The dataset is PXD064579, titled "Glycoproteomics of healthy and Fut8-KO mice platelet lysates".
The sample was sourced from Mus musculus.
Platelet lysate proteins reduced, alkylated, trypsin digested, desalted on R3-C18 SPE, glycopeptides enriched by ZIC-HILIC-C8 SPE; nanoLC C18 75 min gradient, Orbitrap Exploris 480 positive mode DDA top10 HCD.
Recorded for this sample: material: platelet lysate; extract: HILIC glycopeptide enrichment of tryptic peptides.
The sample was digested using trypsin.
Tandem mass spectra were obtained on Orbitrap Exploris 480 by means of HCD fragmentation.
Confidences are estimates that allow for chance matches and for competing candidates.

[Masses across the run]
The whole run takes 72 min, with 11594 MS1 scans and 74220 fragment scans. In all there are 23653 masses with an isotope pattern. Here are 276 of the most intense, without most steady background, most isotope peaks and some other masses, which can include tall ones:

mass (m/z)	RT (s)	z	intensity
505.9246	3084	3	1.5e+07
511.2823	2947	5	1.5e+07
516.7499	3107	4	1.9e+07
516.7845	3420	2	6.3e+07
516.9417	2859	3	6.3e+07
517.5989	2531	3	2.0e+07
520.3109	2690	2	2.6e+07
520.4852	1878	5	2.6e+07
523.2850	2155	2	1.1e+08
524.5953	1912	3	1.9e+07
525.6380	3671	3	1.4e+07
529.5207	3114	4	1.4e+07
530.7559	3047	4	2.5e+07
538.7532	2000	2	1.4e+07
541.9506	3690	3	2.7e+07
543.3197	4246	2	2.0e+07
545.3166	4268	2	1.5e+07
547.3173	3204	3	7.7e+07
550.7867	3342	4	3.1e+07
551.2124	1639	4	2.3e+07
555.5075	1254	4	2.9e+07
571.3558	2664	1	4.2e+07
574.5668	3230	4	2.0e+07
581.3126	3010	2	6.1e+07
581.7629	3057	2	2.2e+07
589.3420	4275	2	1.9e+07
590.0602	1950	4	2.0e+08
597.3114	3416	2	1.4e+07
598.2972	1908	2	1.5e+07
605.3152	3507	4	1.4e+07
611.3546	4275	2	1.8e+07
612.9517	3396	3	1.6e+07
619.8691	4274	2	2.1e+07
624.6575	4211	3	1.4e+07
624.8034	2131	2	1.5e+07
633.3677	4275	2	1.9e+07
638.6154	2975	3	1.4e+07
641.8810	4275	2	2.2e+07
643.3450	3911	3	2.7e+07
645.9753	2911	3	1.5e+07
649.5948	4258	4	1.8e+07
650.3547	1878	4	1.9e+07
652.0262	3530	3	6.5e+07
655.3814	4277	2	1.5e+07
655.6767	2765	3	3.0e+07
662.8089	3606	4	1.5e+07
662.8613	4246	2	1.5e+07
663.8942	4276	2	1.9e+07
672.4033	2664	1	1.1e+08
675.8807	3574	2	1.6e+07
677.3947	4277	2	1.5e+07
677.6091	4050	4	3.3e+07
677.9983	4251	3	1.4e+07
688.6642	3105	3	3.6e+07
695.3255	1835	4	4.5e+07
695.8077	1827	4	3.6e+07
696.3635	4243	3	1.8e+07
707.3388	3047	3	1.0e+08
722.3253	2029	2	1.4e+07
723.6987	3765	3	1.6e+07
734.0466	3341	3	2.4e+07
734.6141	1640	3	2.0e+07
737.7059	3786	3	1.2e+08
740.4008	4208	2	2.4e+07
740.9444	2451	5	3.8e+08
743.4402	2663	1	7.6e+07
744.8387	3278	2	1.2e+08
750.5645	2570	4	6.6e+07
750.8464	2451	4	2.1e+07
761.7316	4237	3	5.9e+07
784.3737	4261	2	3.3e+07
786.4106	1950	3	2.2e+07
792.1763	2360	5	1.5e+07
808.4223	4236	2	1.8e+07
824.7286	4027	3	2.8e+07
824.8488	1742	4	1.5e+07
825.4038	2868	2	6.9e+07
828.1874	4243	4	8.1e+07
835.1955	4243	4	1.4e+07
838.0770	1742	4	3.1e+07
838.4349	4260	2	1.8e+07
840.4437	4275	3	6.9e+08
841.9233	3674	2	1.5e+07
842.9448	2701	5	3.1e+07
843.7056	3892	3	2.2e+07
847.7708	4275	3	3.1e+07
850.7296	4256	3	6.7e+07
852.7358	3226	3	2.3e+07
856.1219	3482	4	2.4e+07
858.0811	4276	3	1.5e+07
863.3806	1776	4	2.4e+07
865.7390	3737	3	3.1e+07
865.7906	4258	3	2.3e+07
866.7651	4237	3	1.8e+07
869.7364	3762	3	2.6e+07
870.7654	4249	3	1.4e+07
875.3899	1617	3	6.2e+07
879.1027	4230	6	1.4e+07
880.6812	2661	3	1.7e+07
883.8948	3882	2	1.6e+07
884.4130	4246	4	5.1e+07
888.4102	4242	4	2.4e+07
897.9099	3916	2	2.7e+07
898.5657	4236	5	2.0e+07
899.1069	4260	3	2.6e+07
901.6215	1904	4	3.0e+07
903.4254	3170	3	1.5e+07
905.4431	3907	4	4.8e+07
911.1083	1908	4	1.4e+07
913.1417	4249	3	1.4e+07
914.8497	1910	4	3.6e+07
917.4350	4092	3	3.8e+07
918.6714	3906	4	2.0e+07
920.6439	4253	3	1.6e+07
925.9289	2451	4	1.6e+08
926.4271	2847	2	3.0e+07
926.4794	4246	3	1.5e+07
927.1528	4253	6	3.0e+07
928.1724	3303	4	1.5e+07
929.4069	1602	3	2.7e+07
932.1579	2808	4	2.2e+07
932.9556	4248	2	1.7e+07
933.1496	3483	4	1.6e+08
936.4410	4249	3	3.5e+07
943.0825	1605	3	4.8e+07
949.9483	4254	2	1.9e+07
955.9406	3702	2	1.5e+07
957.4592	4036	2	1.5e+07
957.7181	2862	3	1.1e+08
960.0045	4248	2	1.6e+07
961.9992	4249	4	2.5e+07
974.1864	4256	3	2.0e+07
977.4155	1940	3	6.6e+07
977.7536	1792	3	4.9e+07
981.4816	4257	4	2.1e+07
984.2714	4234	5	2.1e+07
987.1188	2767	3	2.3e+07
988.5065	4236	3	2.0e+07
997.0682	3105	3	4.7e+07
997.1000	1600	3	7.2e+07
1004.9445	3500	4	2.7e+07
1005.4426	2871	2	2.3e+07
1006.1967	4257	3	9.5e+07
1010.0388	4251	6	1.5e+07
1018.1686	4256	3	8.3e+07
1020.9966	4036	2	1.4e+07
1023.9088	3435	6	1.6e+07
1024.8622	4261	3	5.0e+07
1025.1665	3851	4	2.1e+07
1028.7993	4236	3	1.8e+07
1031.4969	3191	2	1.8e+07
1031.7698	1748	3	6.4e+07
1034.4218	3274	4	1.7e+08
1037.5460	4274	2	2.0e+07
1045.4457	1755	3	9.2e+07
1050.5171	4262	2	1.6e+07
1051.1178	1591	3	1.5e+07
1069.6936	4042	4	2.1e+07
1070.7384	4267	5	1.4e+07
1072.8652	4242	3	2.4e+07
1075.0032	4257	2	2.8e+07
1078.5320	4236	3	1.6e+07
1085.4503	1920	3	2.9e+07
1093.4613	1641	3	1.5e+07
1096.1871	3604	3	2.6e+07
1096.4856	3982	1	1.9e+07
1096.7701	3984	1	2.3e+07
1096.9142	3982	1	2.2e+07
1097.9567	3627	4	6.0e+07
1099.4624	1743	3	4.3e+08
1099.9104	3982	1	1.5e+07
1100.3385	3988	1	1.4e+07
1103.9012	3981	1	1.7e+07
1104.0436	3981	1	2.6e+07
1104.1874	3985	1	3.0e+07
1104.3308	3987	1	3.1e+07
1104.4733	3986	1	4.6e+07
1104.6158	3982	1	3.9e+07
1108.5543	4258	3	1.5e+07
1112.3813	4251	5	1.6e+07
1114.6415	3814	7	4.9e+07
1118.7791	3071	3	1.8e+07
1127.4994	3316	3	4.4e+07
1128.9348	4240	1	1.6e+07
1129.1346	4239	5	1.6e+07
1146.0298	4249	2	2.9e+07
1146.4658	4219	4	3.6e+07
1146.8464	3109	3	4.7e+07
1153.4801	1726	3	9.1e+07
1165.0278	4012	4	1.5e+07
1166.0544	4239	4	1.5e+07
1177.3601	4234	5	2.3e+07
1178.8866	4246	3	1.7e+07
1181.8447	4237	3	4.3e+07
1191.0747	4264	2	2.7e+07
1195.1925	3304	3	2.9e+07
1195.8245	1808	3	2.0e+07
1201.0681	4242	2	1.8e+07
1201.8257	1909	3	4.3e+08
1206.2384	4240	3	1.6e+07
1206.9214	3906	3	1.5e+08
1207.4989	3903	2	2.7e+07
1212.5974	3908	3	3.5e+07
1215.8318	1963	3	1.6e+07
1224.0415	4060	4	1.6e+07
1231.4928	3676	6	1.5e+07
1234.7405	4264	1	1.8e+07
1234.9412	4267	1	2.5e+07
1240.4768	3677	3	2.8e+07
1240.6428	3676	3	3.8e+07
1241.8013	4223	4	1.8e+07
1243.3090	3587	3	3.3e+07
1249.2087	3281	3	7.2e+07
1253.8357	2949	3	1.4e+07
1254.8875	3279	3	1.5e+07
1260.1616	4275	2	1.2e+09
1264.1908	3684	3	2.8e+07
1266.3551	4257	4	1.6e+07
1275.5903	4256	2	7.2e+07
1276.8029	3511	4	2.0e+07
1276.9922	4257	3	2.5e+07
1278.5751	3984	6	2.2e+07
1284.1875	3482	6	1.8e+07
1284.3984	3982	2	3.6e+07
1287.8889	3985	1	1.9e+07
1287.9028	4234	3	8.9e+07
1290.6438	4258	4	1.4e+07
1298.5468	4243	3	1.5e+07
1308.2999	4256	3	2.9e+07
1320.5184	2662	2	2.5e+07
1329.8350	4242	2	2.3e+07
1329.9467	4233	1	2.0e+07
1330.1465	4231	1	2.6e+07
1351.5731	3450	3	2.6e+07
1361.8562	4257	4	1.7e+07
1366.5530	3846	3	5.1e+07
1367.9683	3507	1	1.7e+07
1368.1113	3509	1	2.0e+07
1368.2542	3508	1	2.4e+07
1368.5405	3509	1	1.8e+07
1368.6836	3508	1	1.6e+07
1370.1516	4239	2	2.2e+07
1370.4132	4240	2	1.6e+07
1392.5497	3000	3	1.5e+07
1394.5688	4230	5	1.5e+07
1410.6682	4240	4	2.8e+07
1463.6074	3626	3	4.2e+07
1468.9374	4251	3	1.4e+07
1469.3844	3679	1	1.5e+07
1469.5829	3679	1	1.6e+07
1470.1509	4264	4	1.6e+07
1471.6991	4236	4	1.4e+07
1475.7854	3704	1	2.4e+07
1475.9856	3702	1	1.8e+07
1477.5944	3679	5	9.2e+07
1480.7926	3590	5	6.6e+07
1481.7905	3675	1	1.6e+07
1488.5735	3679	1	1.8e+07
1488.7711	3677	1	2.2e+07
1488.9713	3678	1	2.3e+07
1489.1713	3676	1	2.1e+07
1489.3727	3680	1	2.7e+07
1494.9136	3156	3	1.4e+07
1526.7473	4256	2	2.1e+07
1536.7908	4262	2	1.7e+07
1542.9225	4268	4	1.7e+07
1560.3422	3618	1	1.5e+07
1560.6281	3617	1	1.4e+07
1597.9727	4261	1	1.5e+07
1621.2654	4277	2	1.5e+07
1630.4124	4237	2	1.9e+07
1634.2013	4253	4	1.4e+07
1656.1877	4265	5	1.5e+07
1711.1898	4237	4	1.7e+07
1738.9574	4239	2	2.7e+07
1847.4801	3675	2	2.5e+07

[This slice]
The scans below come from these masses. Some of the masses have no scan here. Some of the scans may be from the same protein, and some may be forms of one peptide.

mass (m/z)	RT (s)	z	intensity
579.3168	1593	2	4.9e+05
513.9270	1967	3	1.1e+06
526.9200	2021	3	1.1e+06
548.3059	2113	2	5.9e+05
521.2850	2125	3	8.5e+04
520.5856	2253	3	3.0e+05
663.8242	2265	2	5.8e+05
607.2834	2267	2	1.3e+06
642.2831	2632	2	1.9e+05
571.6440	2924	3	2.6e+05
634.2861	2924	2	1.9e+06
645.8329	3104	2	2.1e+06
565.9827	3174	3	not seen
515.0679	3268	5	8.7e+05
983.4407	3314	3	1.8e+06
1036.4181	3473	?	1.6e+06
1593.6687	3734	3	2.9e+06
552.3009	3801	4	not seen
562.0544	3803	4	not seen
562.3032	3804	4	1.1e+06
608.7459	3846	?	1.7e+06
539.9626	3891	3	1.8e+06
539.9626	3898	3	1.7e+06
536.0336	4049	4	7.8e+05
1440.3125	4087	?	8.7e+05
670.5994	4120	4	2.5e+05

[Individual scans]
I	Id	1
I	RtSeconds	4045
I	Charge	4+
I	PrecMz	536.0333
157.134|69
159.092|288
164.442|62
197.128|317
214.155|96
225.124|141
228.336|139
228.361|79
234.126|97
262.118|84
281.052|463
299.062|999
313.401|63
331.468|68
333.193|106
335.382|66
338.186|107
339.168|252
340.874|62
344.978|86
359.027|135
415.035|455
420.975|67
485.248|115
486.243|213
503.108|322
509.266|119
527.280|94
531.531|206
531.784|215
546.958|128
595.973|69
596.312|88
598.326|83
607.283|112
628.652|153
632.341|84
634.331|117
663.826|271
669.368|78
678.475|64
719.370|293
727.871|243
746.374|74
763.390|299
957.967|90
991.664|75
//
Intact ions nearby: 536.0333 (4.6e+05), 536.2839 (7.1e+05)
Peak assignments:
333.193  y2 +WK
632.341  y5 +GEL
719.370  y6 +S
607.283  y10^2
663.826  y11^2 +L
727.871  y12^2 +K
763.390  y13^2 +A
509.266  y13^3
546.958  y14^3 +L
595.973  y15^3 +F
225.124  b2-17
338.186  b3-18
339.168  b3-17
485.248  b4-18
669.368  b6-18
214.155  a2
531.531  p-18^4
531.784  p-17^4
234.126  int. NF-28
262.118  int. NF
159.092  imm(W)
596.312  y15^3+i
Proposed peptide: QLNFLAKLNENHSGELWK [confident]
From: Scaffold protein ILK (Ilk, O55222)

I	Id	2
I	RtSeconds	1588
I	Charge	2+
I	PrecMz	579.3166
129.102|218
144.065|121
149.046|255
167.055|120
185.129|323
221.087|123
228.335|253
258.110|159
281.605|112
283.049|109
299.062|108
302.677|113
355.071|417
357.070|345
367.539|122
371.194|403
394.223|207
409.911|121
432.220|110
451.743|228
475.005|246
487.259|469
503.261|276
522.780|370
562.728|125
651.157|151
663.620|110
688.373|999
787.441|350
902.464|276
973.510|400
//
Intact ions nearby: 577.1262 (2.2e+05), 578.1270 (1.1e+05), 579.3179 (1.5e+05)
Peak assignments:
432.220  y4
503.261  y5 +A
688.373  y7 +GK
787.441  y8 +V
394.223  y8^2
902.464  y9 +D
451.743  y9^2
973.510  y10 +A
487.259  y10^2
522.780  y11^2 +A
185.129  b2 +LA
371.194  b4 +AD
258.110  int. AAD
Proposed peptide: LAADVGKAGAER [confident]
From: ADP/ATP translocase 2 (Slc25a5, P51881)

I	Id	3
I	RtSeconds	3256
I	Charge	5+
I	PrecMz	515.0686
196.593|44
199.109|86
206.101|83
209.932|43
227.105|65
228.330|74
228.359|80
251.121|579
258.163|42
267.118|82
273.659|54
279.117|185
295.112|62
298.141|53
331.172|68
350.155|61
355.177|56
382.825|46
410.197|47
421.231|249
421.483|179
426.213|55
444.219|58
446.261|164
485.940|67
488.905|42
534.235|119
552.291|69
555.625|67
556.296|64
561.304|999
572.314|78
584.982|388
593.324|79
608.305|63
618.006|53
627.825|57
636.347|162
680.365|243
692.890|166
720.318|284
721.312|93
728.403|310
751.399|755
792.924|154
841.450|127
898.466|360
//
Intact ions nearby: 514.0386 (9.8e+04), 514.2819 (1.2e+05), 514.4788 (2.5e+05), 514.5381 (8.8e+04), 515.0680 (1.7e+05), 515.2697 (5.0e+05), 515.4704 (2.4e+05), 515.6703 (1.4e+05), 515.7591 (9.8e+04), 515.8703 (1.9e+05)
Peak assignments:
273.659  y4^2
331.172  y5^2 +D
444.219  y7^2 +PE
572.314  y9^2 +KK
636.347  y10^2 +Q
692.890  y11^2 +L
728.403  y12^2 +A
485.940  y12^3
792.924  y13^2 +E
841.450  y14^2 +P
561.304  y14^3
584.982  y15^3 +A
618.006  y16^3 +V
295.112  b2 +MY
534.235  b5 +APA
720.318  b6 +W
627.825  y10-17^2
267.118  a2
298.141  int. APE
355.177  int. PAW
426.213  int. APAW
Proposed peptide: MYAPAWVAPEALQKKPEDTNRR [confident]
From: Scaffold protein ILK (Ilk, O55222)

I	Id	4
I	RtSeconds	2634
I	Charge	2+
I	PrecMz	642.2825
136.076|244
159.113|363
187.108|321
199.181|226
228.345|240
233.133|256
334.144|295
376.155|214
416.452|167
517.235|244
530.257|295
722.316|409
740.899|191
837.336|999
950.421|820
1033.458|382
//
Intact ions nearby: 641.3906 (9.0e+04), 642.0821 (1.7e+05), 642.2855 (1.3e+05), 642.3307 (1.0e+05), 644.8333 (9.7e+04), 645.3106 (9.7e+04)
Peak assignments:
722.316  y6
837.336  y7 +D
950.421  y8 +I
187.108  b2 +SV
334.144  b3 +M[Oxidation]
1033.458  y9-64
159.113  a2
376.155  int. M[Oxidation]ID
Proposed peptide: SVM[Oxidation]IDEDMTAR [probable]
From: Scaffold protein ILK (Ilk, O55222)

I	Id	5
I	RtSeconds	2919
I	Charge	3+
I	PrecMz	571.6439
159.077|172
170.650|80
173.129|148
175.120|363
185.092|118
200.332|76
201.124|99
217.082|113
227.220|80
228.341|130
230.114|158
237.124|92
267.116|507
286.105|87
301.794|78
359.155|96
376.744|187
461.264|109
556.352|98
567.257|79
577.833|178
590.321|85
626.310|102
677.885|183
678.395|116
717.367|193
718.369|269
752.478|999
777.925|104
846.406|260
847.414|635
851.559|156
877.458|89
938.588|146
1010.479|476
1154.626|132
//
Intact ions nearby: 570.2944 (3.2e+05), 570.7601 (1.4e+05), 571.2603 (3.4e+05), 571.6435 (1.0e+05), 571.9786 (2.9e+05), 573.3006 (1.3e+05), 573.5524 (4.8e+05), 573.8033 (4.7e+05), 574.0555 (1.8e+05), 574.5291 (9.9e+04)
Peak assignments:
175.120  y1 +R
556.352  y5
752.478  y7 +PV
376.744  y7^2
851.559  y8 +V
938.588  y9 +S
577.833  y11^2 +SE
677.885  y13^2 +SI
777.925  y15^2 +AE
159.077  b2 +SA
230.114  b3 +A
359.155  b4 +E
173.129  int. SI-28
201.124  int. SI
217.082  int. ES
Proposed peptide: SAAESISESVPVGPKVR [confident]
From: Ubiquitin carboxyl-terminal hydrolase 5 (Usp5, P56399)

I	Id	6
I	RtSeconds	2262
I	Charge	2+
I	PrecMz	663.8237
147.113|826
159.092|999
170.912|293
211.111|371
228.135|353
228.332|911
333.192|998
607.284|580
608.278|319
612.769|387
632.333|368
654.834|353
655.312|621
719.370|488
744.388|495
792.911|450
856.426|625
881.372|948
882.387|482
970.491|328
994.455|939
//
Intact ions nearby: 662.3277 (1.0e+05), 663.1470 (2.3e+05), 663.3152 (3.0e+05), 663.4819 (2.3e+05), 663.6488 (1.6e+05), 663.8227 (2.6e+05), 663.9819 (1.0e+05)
Against scan 1, this peptide measures about 814.47 Da lighter. The peaks in common include that scan's y2, y5, y6 and y10^2.
Peak assignments:
147.113  y1 +K
333.192  y2 +W
632.333  y5 +GEL
719.370  y6 +S
856.426  y7 +H
607.284  y10^2 +NEN
228.135  b2 +LN
608.278  b5 +ENH
881.372  b8 +SGE
994.455  b9 +L
211.111  b2-17
655.312  p-17^2
159.092  imm(W)
Proposed peptide: LNENHSGELWK [confident]
From: Scaffold protein ILK (Ilk, O55222)

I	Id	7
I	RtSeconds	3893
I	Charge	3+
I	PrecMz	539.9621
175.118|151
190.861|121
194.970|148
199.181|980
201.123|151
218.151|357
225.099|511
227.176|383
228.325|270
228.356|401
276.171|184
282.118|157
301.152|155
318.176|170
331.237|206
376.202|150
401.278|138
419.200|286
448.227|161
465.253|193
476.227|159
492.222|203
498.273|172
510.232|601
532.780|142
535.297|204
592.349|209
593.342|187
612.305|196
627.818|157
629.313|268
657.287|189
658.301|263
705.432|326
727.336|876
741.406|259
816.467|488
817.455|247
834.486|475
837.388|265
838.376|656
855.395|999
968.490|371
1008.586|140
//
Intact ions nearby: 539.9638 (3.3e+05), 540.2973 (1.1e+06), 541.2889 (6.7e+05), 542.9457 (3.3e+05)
Peak assignments:
218.151  y2 +AK
331.237  y3 +L
592.349  y5 +NF
705.432  y6 +L
225.099  b2 +HS
282.118  b3 +G
510.232  b5 +ID
201.123  y2-17
816.467  y7-17
492.222  b5-18
448.227  b8-18^2
Proposed peptide: HSGIDFKQLNFLAK [confident]
From: Scaffold protein ILK (Ilk, O55222)

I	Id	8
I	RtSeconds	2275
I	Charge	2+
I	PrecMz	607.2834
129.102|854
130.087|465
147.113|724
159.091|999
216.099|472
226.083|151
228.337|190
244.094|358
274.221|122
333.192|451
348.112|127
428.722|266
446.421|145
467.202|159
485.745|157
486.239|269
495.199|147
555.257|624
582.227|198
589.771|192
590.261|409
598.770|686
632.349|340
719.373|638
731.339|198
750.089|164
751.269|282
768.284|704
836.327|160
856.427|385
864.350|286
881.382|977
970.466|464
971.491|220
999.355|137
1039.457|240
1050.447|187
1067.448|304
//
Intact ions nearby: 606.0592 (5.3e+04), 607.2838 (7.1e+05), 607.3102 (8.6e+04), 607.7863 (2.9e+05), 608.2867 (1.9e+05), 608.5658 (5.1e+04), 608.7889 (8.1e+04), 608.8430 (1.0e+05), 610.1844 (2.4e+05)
Against scan 6, this peptide measures about 113.08 Da lighter. Shared peaks include that scan's y1, y2, y6 and y7. Shifted by that mass: that scan's b5 to 495.199 (b4 here), b8 to 768.284 (b7 here), b9 to 881.382 (b8 here).
Peak assignments:
147.113  y1 +K
333.192  y2 +W
632.349  y5 +GEL
719.373  y6 +S
856.427  y7 +H
428.722  y7^2
970.466  y8 +N
485.745  y8^2
244.094  b2 +NE
495.199  b4 +NH
582.227  b5 +S
768.284  b7 +GE
881.382  b8 +L
1067.448  b9 +W
129.102  y1-18
130.087  y1-17
226.083  b2-18
751.269  b7-17
864.350  b8-17
1050.447  b9-17
216.099  a2
467.202  a4
1039.457  a9
598.770  p-17^2
159.091  imm(W)
Proposed peptide: NENHSGELWK [confident]
From: Scaffold protein ILK (Ilk, O55222)

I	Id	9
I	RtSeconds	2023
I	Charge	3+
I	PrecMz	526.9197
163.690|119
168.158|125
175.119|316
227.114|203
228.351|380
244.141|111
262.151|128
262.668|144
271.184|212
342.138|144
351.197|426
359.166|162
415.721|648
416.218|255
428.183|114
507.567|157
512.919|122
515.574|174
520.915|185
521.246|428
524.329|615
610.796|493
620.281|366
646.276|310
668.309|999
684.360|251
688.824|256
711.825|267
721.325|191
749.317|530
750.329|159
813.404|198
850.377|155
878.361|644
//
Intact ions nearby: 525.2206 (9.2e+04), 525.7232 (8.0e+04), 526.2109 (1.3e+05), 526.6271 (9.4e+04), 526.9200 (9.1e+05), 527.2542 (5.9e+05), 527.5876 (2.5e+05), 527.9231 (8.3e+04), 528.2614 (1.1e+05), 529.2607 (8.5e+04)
Peak assignments:
175.119  y1 +R
271.184  y4^2 +PRL
351.197  y5^2 +C[Carbamidomethyl]
415.721  y6^2 +E
610.796  y9^2 +FNE
668.309  y10^2 +D
244.141  b2 +SR
359.166  b3 +D
620.281  b5 +FN
749.317  b6 +E
878.361  b7 +E
646.276  b10^2 +C[Carbamidomethyl]PR
524.329  y4-17
262.668  y4-17^2
684.360  y5-17
813.404  y6-17
227.114  b2-17
342.138  b3-17
721.325  a6
520.915  p-18^3
521.246  p-17^3
Proposed peptide: SRDFNEEC[Carbamidomethyl]PRLR [confident]
From: Scaffold protein ILK (Ilk, O55222)

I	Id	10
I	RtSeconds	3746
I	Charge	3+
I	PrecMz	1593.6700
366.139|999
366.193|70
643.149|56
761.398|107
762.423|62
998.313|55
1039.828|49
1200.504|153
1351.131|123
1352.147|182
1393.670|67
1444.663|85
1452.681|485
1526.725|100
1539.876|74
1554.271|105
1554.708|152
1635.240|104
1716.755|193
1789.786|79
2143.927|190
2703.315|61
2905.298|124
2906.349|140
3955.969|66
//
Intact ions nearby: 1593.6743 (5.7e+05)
Peak assignments: no ion series assigned
Proposed peptide: unknown

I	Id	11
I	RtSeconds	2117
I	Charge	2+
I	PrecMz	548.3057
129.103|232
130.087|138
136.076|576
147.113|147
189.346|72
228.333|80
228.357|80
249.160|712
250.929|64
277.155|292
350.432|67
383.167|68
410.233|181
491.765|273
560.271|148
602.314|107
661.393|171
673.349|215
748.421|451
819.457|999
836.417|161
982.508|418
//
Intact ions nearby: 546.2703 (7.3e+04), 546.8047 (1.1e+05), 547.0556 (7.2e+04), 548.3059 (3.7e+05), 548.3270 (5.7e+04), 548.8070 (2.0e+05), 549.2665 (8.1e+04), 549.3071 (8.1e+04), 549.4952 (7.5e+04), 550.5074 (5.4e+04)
Peak assignments:
147.113  y1 +K
661.393  y6
748.421  y7 +S
819.457  y8 +A
410.233  y8^2
491.765  y9^2 +Y
277.155  b2 +IY
836.417  b8
129.103  y1-18
130.087  y1-17
249.160  a2
136.076  imm(Y)
Proposed peptide: IYASSKDAIK [confident]
From: Cofilin-1 (Cfl1, P18760) (or a close relative)

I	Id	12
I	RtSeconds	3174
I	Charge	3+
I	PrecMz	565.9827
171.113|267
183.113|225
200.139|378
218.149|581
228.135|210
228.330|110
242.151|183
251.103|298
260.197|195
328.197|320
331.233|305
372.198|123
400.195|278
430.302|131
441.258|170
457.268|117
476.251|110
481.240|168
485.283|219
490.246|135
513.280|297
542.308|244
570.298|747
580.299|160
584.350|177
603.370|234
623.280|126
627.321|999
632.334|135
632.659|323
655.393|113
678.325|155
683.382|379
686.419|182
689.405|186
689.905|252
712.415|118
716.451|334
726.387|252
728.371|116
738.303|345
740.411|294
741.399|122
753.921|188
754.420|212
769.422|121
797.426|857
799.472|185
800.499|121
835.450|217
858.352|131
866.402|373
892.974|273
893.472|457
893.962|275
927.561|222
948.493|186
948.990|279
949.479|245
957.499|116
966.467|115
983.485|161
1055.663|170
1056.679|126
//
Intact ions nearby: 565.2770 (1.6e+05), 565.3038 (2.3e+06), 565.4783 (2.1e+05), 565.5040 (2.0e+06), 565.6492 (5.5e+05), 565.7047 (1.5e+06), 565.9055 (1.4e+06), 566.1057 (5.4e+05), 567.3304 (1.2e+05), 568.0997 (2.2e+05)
Peak assignments:
260.197  y2 +IK
603.370  y5 +TIE
716.451  y6 +L
251.103  b2 +SY
623.280  b5 +RSE
738.303  b6 +D
866.402  b7 +K
490.246  b8^2 +I
481.240  b8-18^2
Proposed peptide: SYRSEDKILTIEIK via the M+1 peak [probable]
From: DnaJ homolog subfamily B member 4 (Dnajb4, Q9D832)

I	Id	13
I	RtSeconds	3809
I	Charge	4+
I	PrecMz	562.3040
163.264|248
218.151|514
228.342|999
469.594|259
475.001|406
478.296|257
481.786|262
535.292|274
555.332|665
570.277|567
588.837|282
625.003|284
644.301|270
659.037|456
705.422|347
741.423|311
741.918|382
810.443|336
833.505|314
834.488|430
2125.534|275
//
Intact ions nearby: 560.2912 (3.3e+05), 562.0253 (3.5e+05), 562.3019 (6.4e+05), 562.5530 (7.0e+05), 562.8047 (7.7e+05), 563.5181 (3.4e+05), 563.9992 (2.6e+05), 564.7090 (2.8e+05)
Peak assignments:
218.151  y2 +AK
478.296  y4 +FL
705.422  y6 +LN
834.488  y7 +Q[Deamidated]
481.786  y8^2 +K
555.332  y9^2 +F
Proposed peptide: NGTLNKHSGIDFKQ[Deamidated]LNFLAK [possible]; N[Deamidated]GTLNKHSGIDFKQLNFLAK [unlikely]; NGTLNKHSGIDFKQLN[Deamidated]FLAK [unlikely]
The peaks do not settle the modification site.
From: Scaffold protein ILK (Ilk, O55222)

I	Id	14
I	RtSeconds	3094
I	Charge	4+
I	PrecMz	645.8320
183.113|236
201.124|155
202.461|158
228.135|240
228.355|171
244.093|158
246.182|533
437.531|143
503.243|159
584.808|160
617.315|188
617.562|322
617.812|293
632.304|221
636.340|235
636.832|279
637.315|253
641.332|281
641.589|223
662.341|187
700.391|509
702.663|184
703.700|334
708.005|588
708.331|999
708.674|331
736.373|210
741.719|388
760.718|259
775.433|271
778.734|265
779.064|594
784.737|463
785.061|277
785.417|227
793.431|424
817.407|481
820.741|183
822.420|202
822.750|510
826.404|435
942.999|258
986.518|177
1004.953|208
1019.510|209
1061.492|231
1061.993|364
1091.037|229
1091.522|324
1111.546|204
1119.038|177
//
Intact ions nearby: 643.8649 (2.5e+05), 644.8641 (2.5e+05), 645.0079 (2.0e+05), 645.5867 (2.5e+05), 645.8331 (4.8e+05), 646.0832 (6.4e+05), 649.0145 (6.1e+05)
Peak assignments:
246.182  y2 +VK
636.340  y11^2
700.391  y12^2 +K
793.431  y13^2 +W
942.999  y16^2 +GEL
986.518  y17^2 +S
703.700  y18^3 +H
741.719  y19^3 +N
784.737  y20^3 +E
822.750  y21^3 +N
617.315  y21^4
228.135  b2 +LN
1061.492  b18^2
708.005  b18^3
641.332  p-17^4
617.562  y21^4+i
617.812  y21^4+2i
641.589  p-17^4+i
1061.993  b18^2+i
Proposed peptide: LNENHSGELWKGRWQGNDIVVK via the M+1 peak [probable]; LNEN[Deamidated]HSGELWKGRWQGNDIVVK [unlikely]
Either deamidation, or the instrument picked a heavier isotope.
From: Scaffold protein ILK (Ilk, O55222)

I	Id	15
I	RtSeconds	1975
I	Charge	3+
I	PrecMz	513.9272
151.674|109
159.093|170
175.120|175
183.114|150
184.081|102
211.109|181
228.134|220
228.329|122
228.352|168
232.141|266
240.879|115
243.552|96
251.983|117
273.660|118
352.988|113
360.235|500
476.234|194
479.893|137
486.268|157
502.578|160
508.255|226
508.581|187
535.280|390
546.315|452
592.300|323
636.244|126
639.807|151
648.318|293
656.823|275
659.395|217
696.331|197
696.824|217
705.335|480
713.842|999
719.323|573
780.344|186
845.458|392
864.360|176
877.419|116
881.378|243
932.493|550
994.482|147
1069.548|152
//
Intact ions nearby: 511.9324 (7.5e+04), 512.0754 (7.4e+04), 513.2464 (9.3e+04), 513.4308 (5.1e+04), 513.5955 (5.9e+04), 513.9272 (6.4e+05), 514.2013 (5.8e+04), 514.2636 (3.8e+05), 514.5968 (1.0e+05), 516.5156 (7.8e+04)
Compared with scan 6, this peptide measures about 213.13 Da heavier. Shared peaks include scan 6's b2 and b8. Moved by the same mass: scan 6's y1 to 360.235 (y3 here), y2 to 546.315 (y4 here), y5 to 845.458 (y7 here), y6 to 932.493 (y8 here), y7 to 1069.548 (y9 here).
Peak assignments:
175.120  y1 +R
232.141  y2 +G
360.235  y3 +K
546.315  y4 +W
273.660  y4^2
659.395  y5 +L
845.458  y7 +GE
932.493  y8 +S
1069.548  y9 +H
535.280  y9^2
592.300  y10^2 +N
656.823  y11^2 +E
713.842  y12^2 +N
476.234  y12^3
228.134  b2 +LN
881.378  b8
648.318  y11-17^2
705.335  y12-17^2
211.109  b2-17
864.360  b8-17
508.255  p-17^3
159.093  imm(W)
Proposed peptide: LNENHSGELWKGR [confident]
From: Scaffold protein ILK (Ilk, O55222)

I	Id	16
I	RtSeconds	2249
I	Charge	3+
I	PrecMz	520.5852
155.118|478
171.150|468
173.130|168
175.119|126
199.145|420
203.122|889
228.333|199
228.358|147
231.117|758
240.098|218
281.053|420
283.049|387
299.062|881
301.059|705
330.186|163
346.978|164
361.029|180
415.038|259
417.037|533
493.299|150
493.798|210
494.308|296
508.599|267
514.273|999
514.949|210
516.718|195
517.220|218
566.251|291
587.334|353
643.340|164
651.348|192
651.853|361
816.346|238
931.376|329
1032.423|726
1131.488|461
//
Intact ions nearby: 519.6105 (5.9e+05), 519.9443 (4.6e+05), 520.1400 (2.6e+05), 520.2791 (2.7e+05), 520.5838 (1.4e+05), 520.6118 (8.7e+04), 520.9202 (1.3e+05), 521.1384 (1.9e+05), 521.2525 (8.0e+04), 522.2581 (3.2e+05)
Peak assignments:
816.346  y8
931.376  y9 +D
1032.423  y10 +T
516.718  y10^2
1131.488  y11 +V
566.251  y11^2
231.117  b2 +VM
330.186  b3 +V
203.122  a2
517.220  y10^2+i
Proposed peptide: VMVVVTDGESHDGSK [probable]
From: Integrin alpha-2 (Itga2, Q62469)

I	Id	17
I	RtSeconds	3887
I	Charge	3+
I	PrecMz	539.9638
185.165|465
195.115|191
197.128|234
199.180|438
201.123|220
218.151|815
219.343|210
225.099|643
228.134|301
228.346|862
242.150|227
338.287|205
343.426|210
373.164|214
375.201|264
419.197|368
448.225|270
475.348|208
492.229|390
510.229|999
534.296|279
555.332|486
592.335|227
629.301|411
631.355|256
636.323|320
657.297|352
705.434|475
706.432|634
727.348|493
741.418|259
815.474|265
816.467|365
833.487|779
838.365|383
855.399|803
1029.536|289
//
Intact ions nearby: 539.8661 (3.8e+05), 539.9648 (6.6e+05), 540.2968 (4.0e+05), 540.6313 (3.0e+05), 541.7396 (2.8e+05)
The same precursor as scan 7 and at about the same time. Recurring here: scan 7's b2, b5, y2, y5 and y6.
Peak assignments:
218.151  y2 +AK
592.335  y5 +NFL
705.434  y6 +L
833.487  y7 +Q
225.099  b2 +HS
510.229  b5 +GID
657.297  b6 +F
201.123  y2-17
816.467  y7-17
492.229  b5-18
448.225  b8-18^2
629.301  a6
534.296  p-17^3
375.201  int. LNF
Proposed peptide: HSGIDFKQLNFLAK [confident]
From: Scaffold protein ILK (Ilk, O55222)

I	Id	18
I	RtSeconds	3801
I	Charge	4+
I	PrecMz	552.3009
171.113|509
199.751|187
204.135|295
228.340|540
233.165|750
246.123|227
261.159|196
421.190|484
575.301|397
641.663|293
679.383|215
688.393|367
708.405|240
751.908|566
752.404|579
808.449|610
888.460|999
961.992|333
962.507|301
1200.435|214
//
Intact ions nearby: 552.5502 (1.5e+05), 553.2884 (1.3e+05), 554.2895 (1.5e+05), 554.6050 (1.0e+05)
Peak assignments:
204.135  y2 +GK
575.301  y5 +LEE
688.393  y6 +I
708.405  y12^2
751.908  y13^2 +S
808.449  y14^2 +L
888.460  y15^2 +C[Carbamidomethyl]
961.992  y16^2 +F
641.663  y16^3
171.113  b2 +AV
233.165  int. LF-28
261.159  int. LF
421.190  int. LFC[Carbamidomethyl]
752.404  y13^2+i
Proposed peptide: AVLFC[Carbamidomethyl]LSEDKKNIILEEGK [confident]
From: Cofilin-1 (Cfl1, P18760)

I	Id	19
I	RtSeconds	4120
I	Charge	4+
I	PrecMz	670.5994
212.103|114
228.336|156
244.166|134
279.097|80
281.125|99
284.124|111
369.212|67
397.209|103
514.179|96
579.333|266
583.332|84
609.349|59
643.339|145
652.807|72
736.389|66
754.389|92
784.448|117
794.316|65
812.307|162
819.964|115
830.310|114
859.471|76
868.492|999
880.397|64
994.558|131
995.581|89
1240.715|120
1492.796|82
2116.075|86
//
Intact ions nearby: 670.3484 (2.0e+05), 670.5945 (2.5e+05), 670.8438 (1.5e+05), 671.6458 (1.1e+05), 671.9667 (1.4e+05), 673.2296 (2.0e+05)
Peak assignments:
244.166  y2 +PK
994.558  y8
1240.715  y10 +FV
784.448  y13^2 +DIV
819.964  y14^2 +A
868.492  y15^2 +P
579.333  y15^3
830.310  b8
859.471  y15-18^2
514.179  b5-18
812.307  b8-18
212.103  int. PN
284.124  int. PAD
369.212  int. SIPA
397.209  int. IPAD
Proposed peptide: EGDETPNSIPADIVFVIKDKEHPK via the M+1 peak [probable]
From: DnaJ homolog subfamily B member 4 (Dnajb4, Q9D832)

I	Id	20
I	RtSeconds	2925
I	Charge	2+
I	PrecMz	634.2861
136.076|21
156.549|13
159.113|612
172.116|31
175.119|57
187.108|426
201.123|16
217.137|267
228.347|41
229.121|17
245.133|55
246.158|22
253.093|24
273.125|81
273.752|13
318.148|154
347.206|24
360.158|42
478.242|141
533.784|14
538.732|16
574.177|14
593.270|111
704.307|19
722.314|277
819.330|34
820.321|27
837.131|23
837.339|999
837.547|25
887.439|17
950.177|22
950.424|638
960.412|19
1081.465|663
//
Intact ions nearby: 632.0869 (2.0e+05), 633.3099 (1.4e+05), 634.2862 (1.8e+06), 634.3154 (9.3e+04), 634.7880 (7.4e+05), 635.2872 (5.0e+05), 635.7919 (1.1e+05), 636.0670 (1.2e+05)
Compared with scan 4, the neutral mass is about 15.99 Da lighter. Recurring here: that scan's b2, y6, y7 and y8. Moved by the same mass: that scan's b3 to 318.148.
Peak assignments:
175.119  y1 +R
246.158  y2 +A
347.206  y3 +T
478.242  y4 +M
593.270  y5 +D
722.314  y6 +E
837.339  y7 +D
950.424  y8 +I
1081.465  y9 +M
187.108  b2 +SV
318.148  b3 +M
704.307  y6-18
819.330  y7-18
820.321  y7-17
159.113  a2
217.137  int. MI-28
245.133  int. MI
360.158  int. MID
Proposed peptide: SVMIDEDMTAR [confident]
From: Scaffold protein ILK (Ilk, O55222)

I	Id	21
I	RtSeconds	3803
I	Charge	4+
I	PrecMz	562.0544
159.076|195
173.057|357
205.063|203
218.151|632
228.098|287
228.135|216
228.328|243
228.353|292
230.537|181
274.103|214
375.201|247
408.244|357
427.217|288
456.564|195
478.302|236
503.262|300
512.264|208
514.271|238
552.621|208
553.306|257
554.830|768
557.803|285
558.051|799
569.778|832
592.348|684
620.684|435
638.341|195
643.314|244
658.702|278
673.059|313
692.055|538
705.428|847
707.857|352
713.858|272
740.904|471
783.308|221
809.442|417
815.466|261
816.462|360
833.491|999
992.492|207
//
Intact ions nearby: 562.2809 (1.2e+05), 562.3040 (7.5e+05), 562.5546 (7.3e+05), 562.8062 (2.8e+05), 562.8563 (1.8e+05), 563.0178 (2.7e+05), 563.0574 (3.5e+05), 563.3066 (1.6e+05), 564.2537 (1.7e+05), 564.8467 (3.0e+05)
Relative to scan 17, this peptide measures about 627.32 Da heavier. Shared peaks include that scan's y2, y5, y6 and y7.
Peak assignments:
218.151  y2 +AK
478.302  y4 +FL
592.348  y5 +N
705.428  y6 +L
833.491  y7 +Q
554.830  y9^2 +FK
740.904  y13^2
809.442  y14^2 +H
620.684  y16^3 +NK
692.055  y18^3 +TL
514.271  b14^3
816.462  y7-17
503.262  b10-17^2
557.803  p-17^4
159.076  int. GT
228.135  int. LN
Proposed peptide: NGTLNKHSGIDFKQLNFLAK [probable]
From: Scaffold protein ILK (Ilk, O55222)

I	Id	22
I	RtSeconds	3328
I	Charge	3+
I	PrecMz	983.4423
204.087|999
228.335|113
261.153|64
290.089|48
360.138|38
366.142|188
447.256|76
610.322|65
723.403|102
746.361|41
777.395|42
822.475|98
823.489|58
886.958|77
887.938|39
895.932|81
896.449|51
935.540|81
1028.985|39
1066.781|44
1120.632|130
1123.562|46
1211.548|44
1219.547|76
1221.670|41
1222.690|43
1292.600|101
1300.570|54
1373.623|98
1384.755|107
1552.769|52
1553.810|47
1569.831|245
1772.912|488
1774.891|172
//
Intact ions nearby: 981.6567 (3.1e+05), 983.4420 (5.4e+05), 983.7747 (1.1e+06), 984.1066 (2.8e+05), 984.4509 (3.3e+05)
Peak assignments:
261.153  y2 +NK
447.256  y4 +SV
610.322  y5 +Y
723.403  y6 +L
822.475  y7 +V
935.540  y8 +I
1120.632  y10 +GQ
1221.670  y11 +T
1384.755  y12 +Y
1123.562  b10
204.087  HexNAc oxonium
366.142  HexHexNAc oxonium
886.958  Y1^2
1569.831  Y0
1772.912  Y1
Proposed peptide: AN[Glycan:HexNAc2Hex6]YTGQIVLYSVNK [probable]
From: Integrin alpha-2 (Itga2, Q62469)

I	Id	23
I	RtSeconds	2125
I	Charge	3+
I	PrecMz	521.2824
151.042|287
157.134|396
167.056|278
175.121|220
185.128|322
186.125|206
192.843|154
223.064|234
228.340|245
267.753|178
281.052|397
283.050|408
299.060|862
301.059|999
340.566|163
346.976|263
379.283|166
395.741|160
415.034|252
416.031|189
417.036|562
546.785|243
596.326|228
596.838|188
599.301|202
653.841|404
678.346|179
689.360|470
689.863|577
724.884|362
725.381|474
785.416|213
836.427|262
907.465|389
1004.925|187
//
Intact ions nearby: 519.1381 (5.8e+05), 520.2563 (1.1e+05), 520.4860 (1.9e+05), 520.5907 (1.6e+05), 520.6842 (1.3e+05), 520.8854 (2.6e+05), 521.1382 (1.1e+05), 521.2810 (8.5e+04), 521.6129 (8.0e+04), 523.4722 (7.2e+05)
Relative to scan 2, this peptide measures about 404.21 Da heavier. The peaks in common include that scan's b2. Moved by the same mass, divided by the ion's charge: that scan's y4 to 836.427 (y7 here), y5 to 907.465 (y8 here), y8^2 to 596.326 (y11^2 here), y9^2 to 653.841 (y12^2 here), y10^2 to 689.360 (y13^2 here).
Peak assignments:
836.427  y7
907.465  y8 +A
596.326  y11^2 +VGK
653.841  y12^2 +D
689.360  y13^2 +A
724.884  y14^2 +A
185.128  b2 +LA
157.134  a2
689.863  y13^2+i
725.381  y14^2+i
Proposed peptide: LAADVGKAGAEREFK [confident]
From: ADP/ATP translocase 2 (Slc25a5, P51881)

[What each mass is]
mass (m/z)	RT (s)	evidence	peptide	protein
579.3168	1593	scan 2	LAADVGKAGAER	Slc25a5
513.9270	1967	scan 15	LNENHSGELWKGR	Ilk
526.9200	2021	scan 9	SRDFNEEC[Carbamidomethyl]PRLR	Ilk
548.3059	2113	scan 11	IYASSKDAIK	Cfl1 (or a close relative)
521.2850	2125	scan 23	LAADVGKAGAEREFK	Slc25a5
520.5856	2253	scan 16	VMVVVTDGESHDGSK	Itga2
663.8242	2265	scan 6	LNENHSGELWK	Ilk
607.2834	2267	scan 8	NENHSGELWK	Ilk
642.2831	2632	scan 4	SVM[Oxidation]IDEDMTAR	Ilk
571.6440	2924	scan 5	SAAESISESVPVGPKVR	Usp5
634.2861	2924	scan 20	SVMIDEDMTAR	Ilk
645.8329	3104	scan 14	LNENHSGELWKGRWQGNDIVVK via the M+1 peak	Ilk
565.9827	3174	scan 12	SYRSEDKILTIEIK via the M+1 peak	Dnajb4
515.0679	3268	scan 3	MYAPAWVAPEALQKKPEDTNRR	Ilk
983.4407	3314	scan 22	AN[Glycan:HexNAc2Hex6]YTGQIVLYSVNK	Itga2
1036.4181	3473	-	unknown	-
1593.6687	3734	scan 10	unknown	-
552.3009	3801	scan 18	AVLFC[Carbamidomethyl]LSEDKKNIILEEGK	Cfl1
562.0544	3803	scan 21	NGTLNKHSGIDFKQLNFLAK	Ilk
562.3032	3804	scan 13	NGTLNKHSGIDFKQ[Deamidated]LNFLAK (site uncertain)	Ilk
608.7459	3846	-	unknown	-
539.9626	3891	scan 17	HSGIDFKQLNFLAK	Ilk
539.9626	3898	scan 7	HSGIDFKQLNFLAK	Ilk
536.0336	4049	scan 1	QLNFLAKLNENHSGELWK	Ilk
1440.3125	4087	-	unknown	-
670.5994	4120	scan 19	EGDETPNSIPADIVFVIKDKEHPK via the M+1 peak	Dnajb4

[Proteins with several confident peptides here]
- Scans 1, 3, 4, 6, 7, 8, 9, 13, 14, 15, 17, 20 and 21: 10 peptides of Scaffold protein ILK (Ilk, O55222). These scans cover residues 179-220, 232-243, 324-334 and 350-371 of its 452 residues.
- Scans 2 and 23: 2 peptides of ADP/ATP translocase 2 (Slc25a5, P51881). These scans cover residues 141-155 of its 298 residues.
- Scans 11 and 18: 2 peptides of Cofilin-1 (Cfl1, P18760). These scans cover residues 35-53 and 116-125 of its 166 residues. 1 of the peptides could also come from a close relative.
- Scans 12 and 19: 2 peptides of DnaJ homolog subfamily B member 4 (Dnajb4, Q9D832). These scans cover residues 192-205 and 219-242 of its 337 residues.
- Scans 16 and 22: 2 peptides of Integrin alpha-2 (Itga2, Q62469). These scans cover residues 274-288 and 456-469 of its 1178 residues.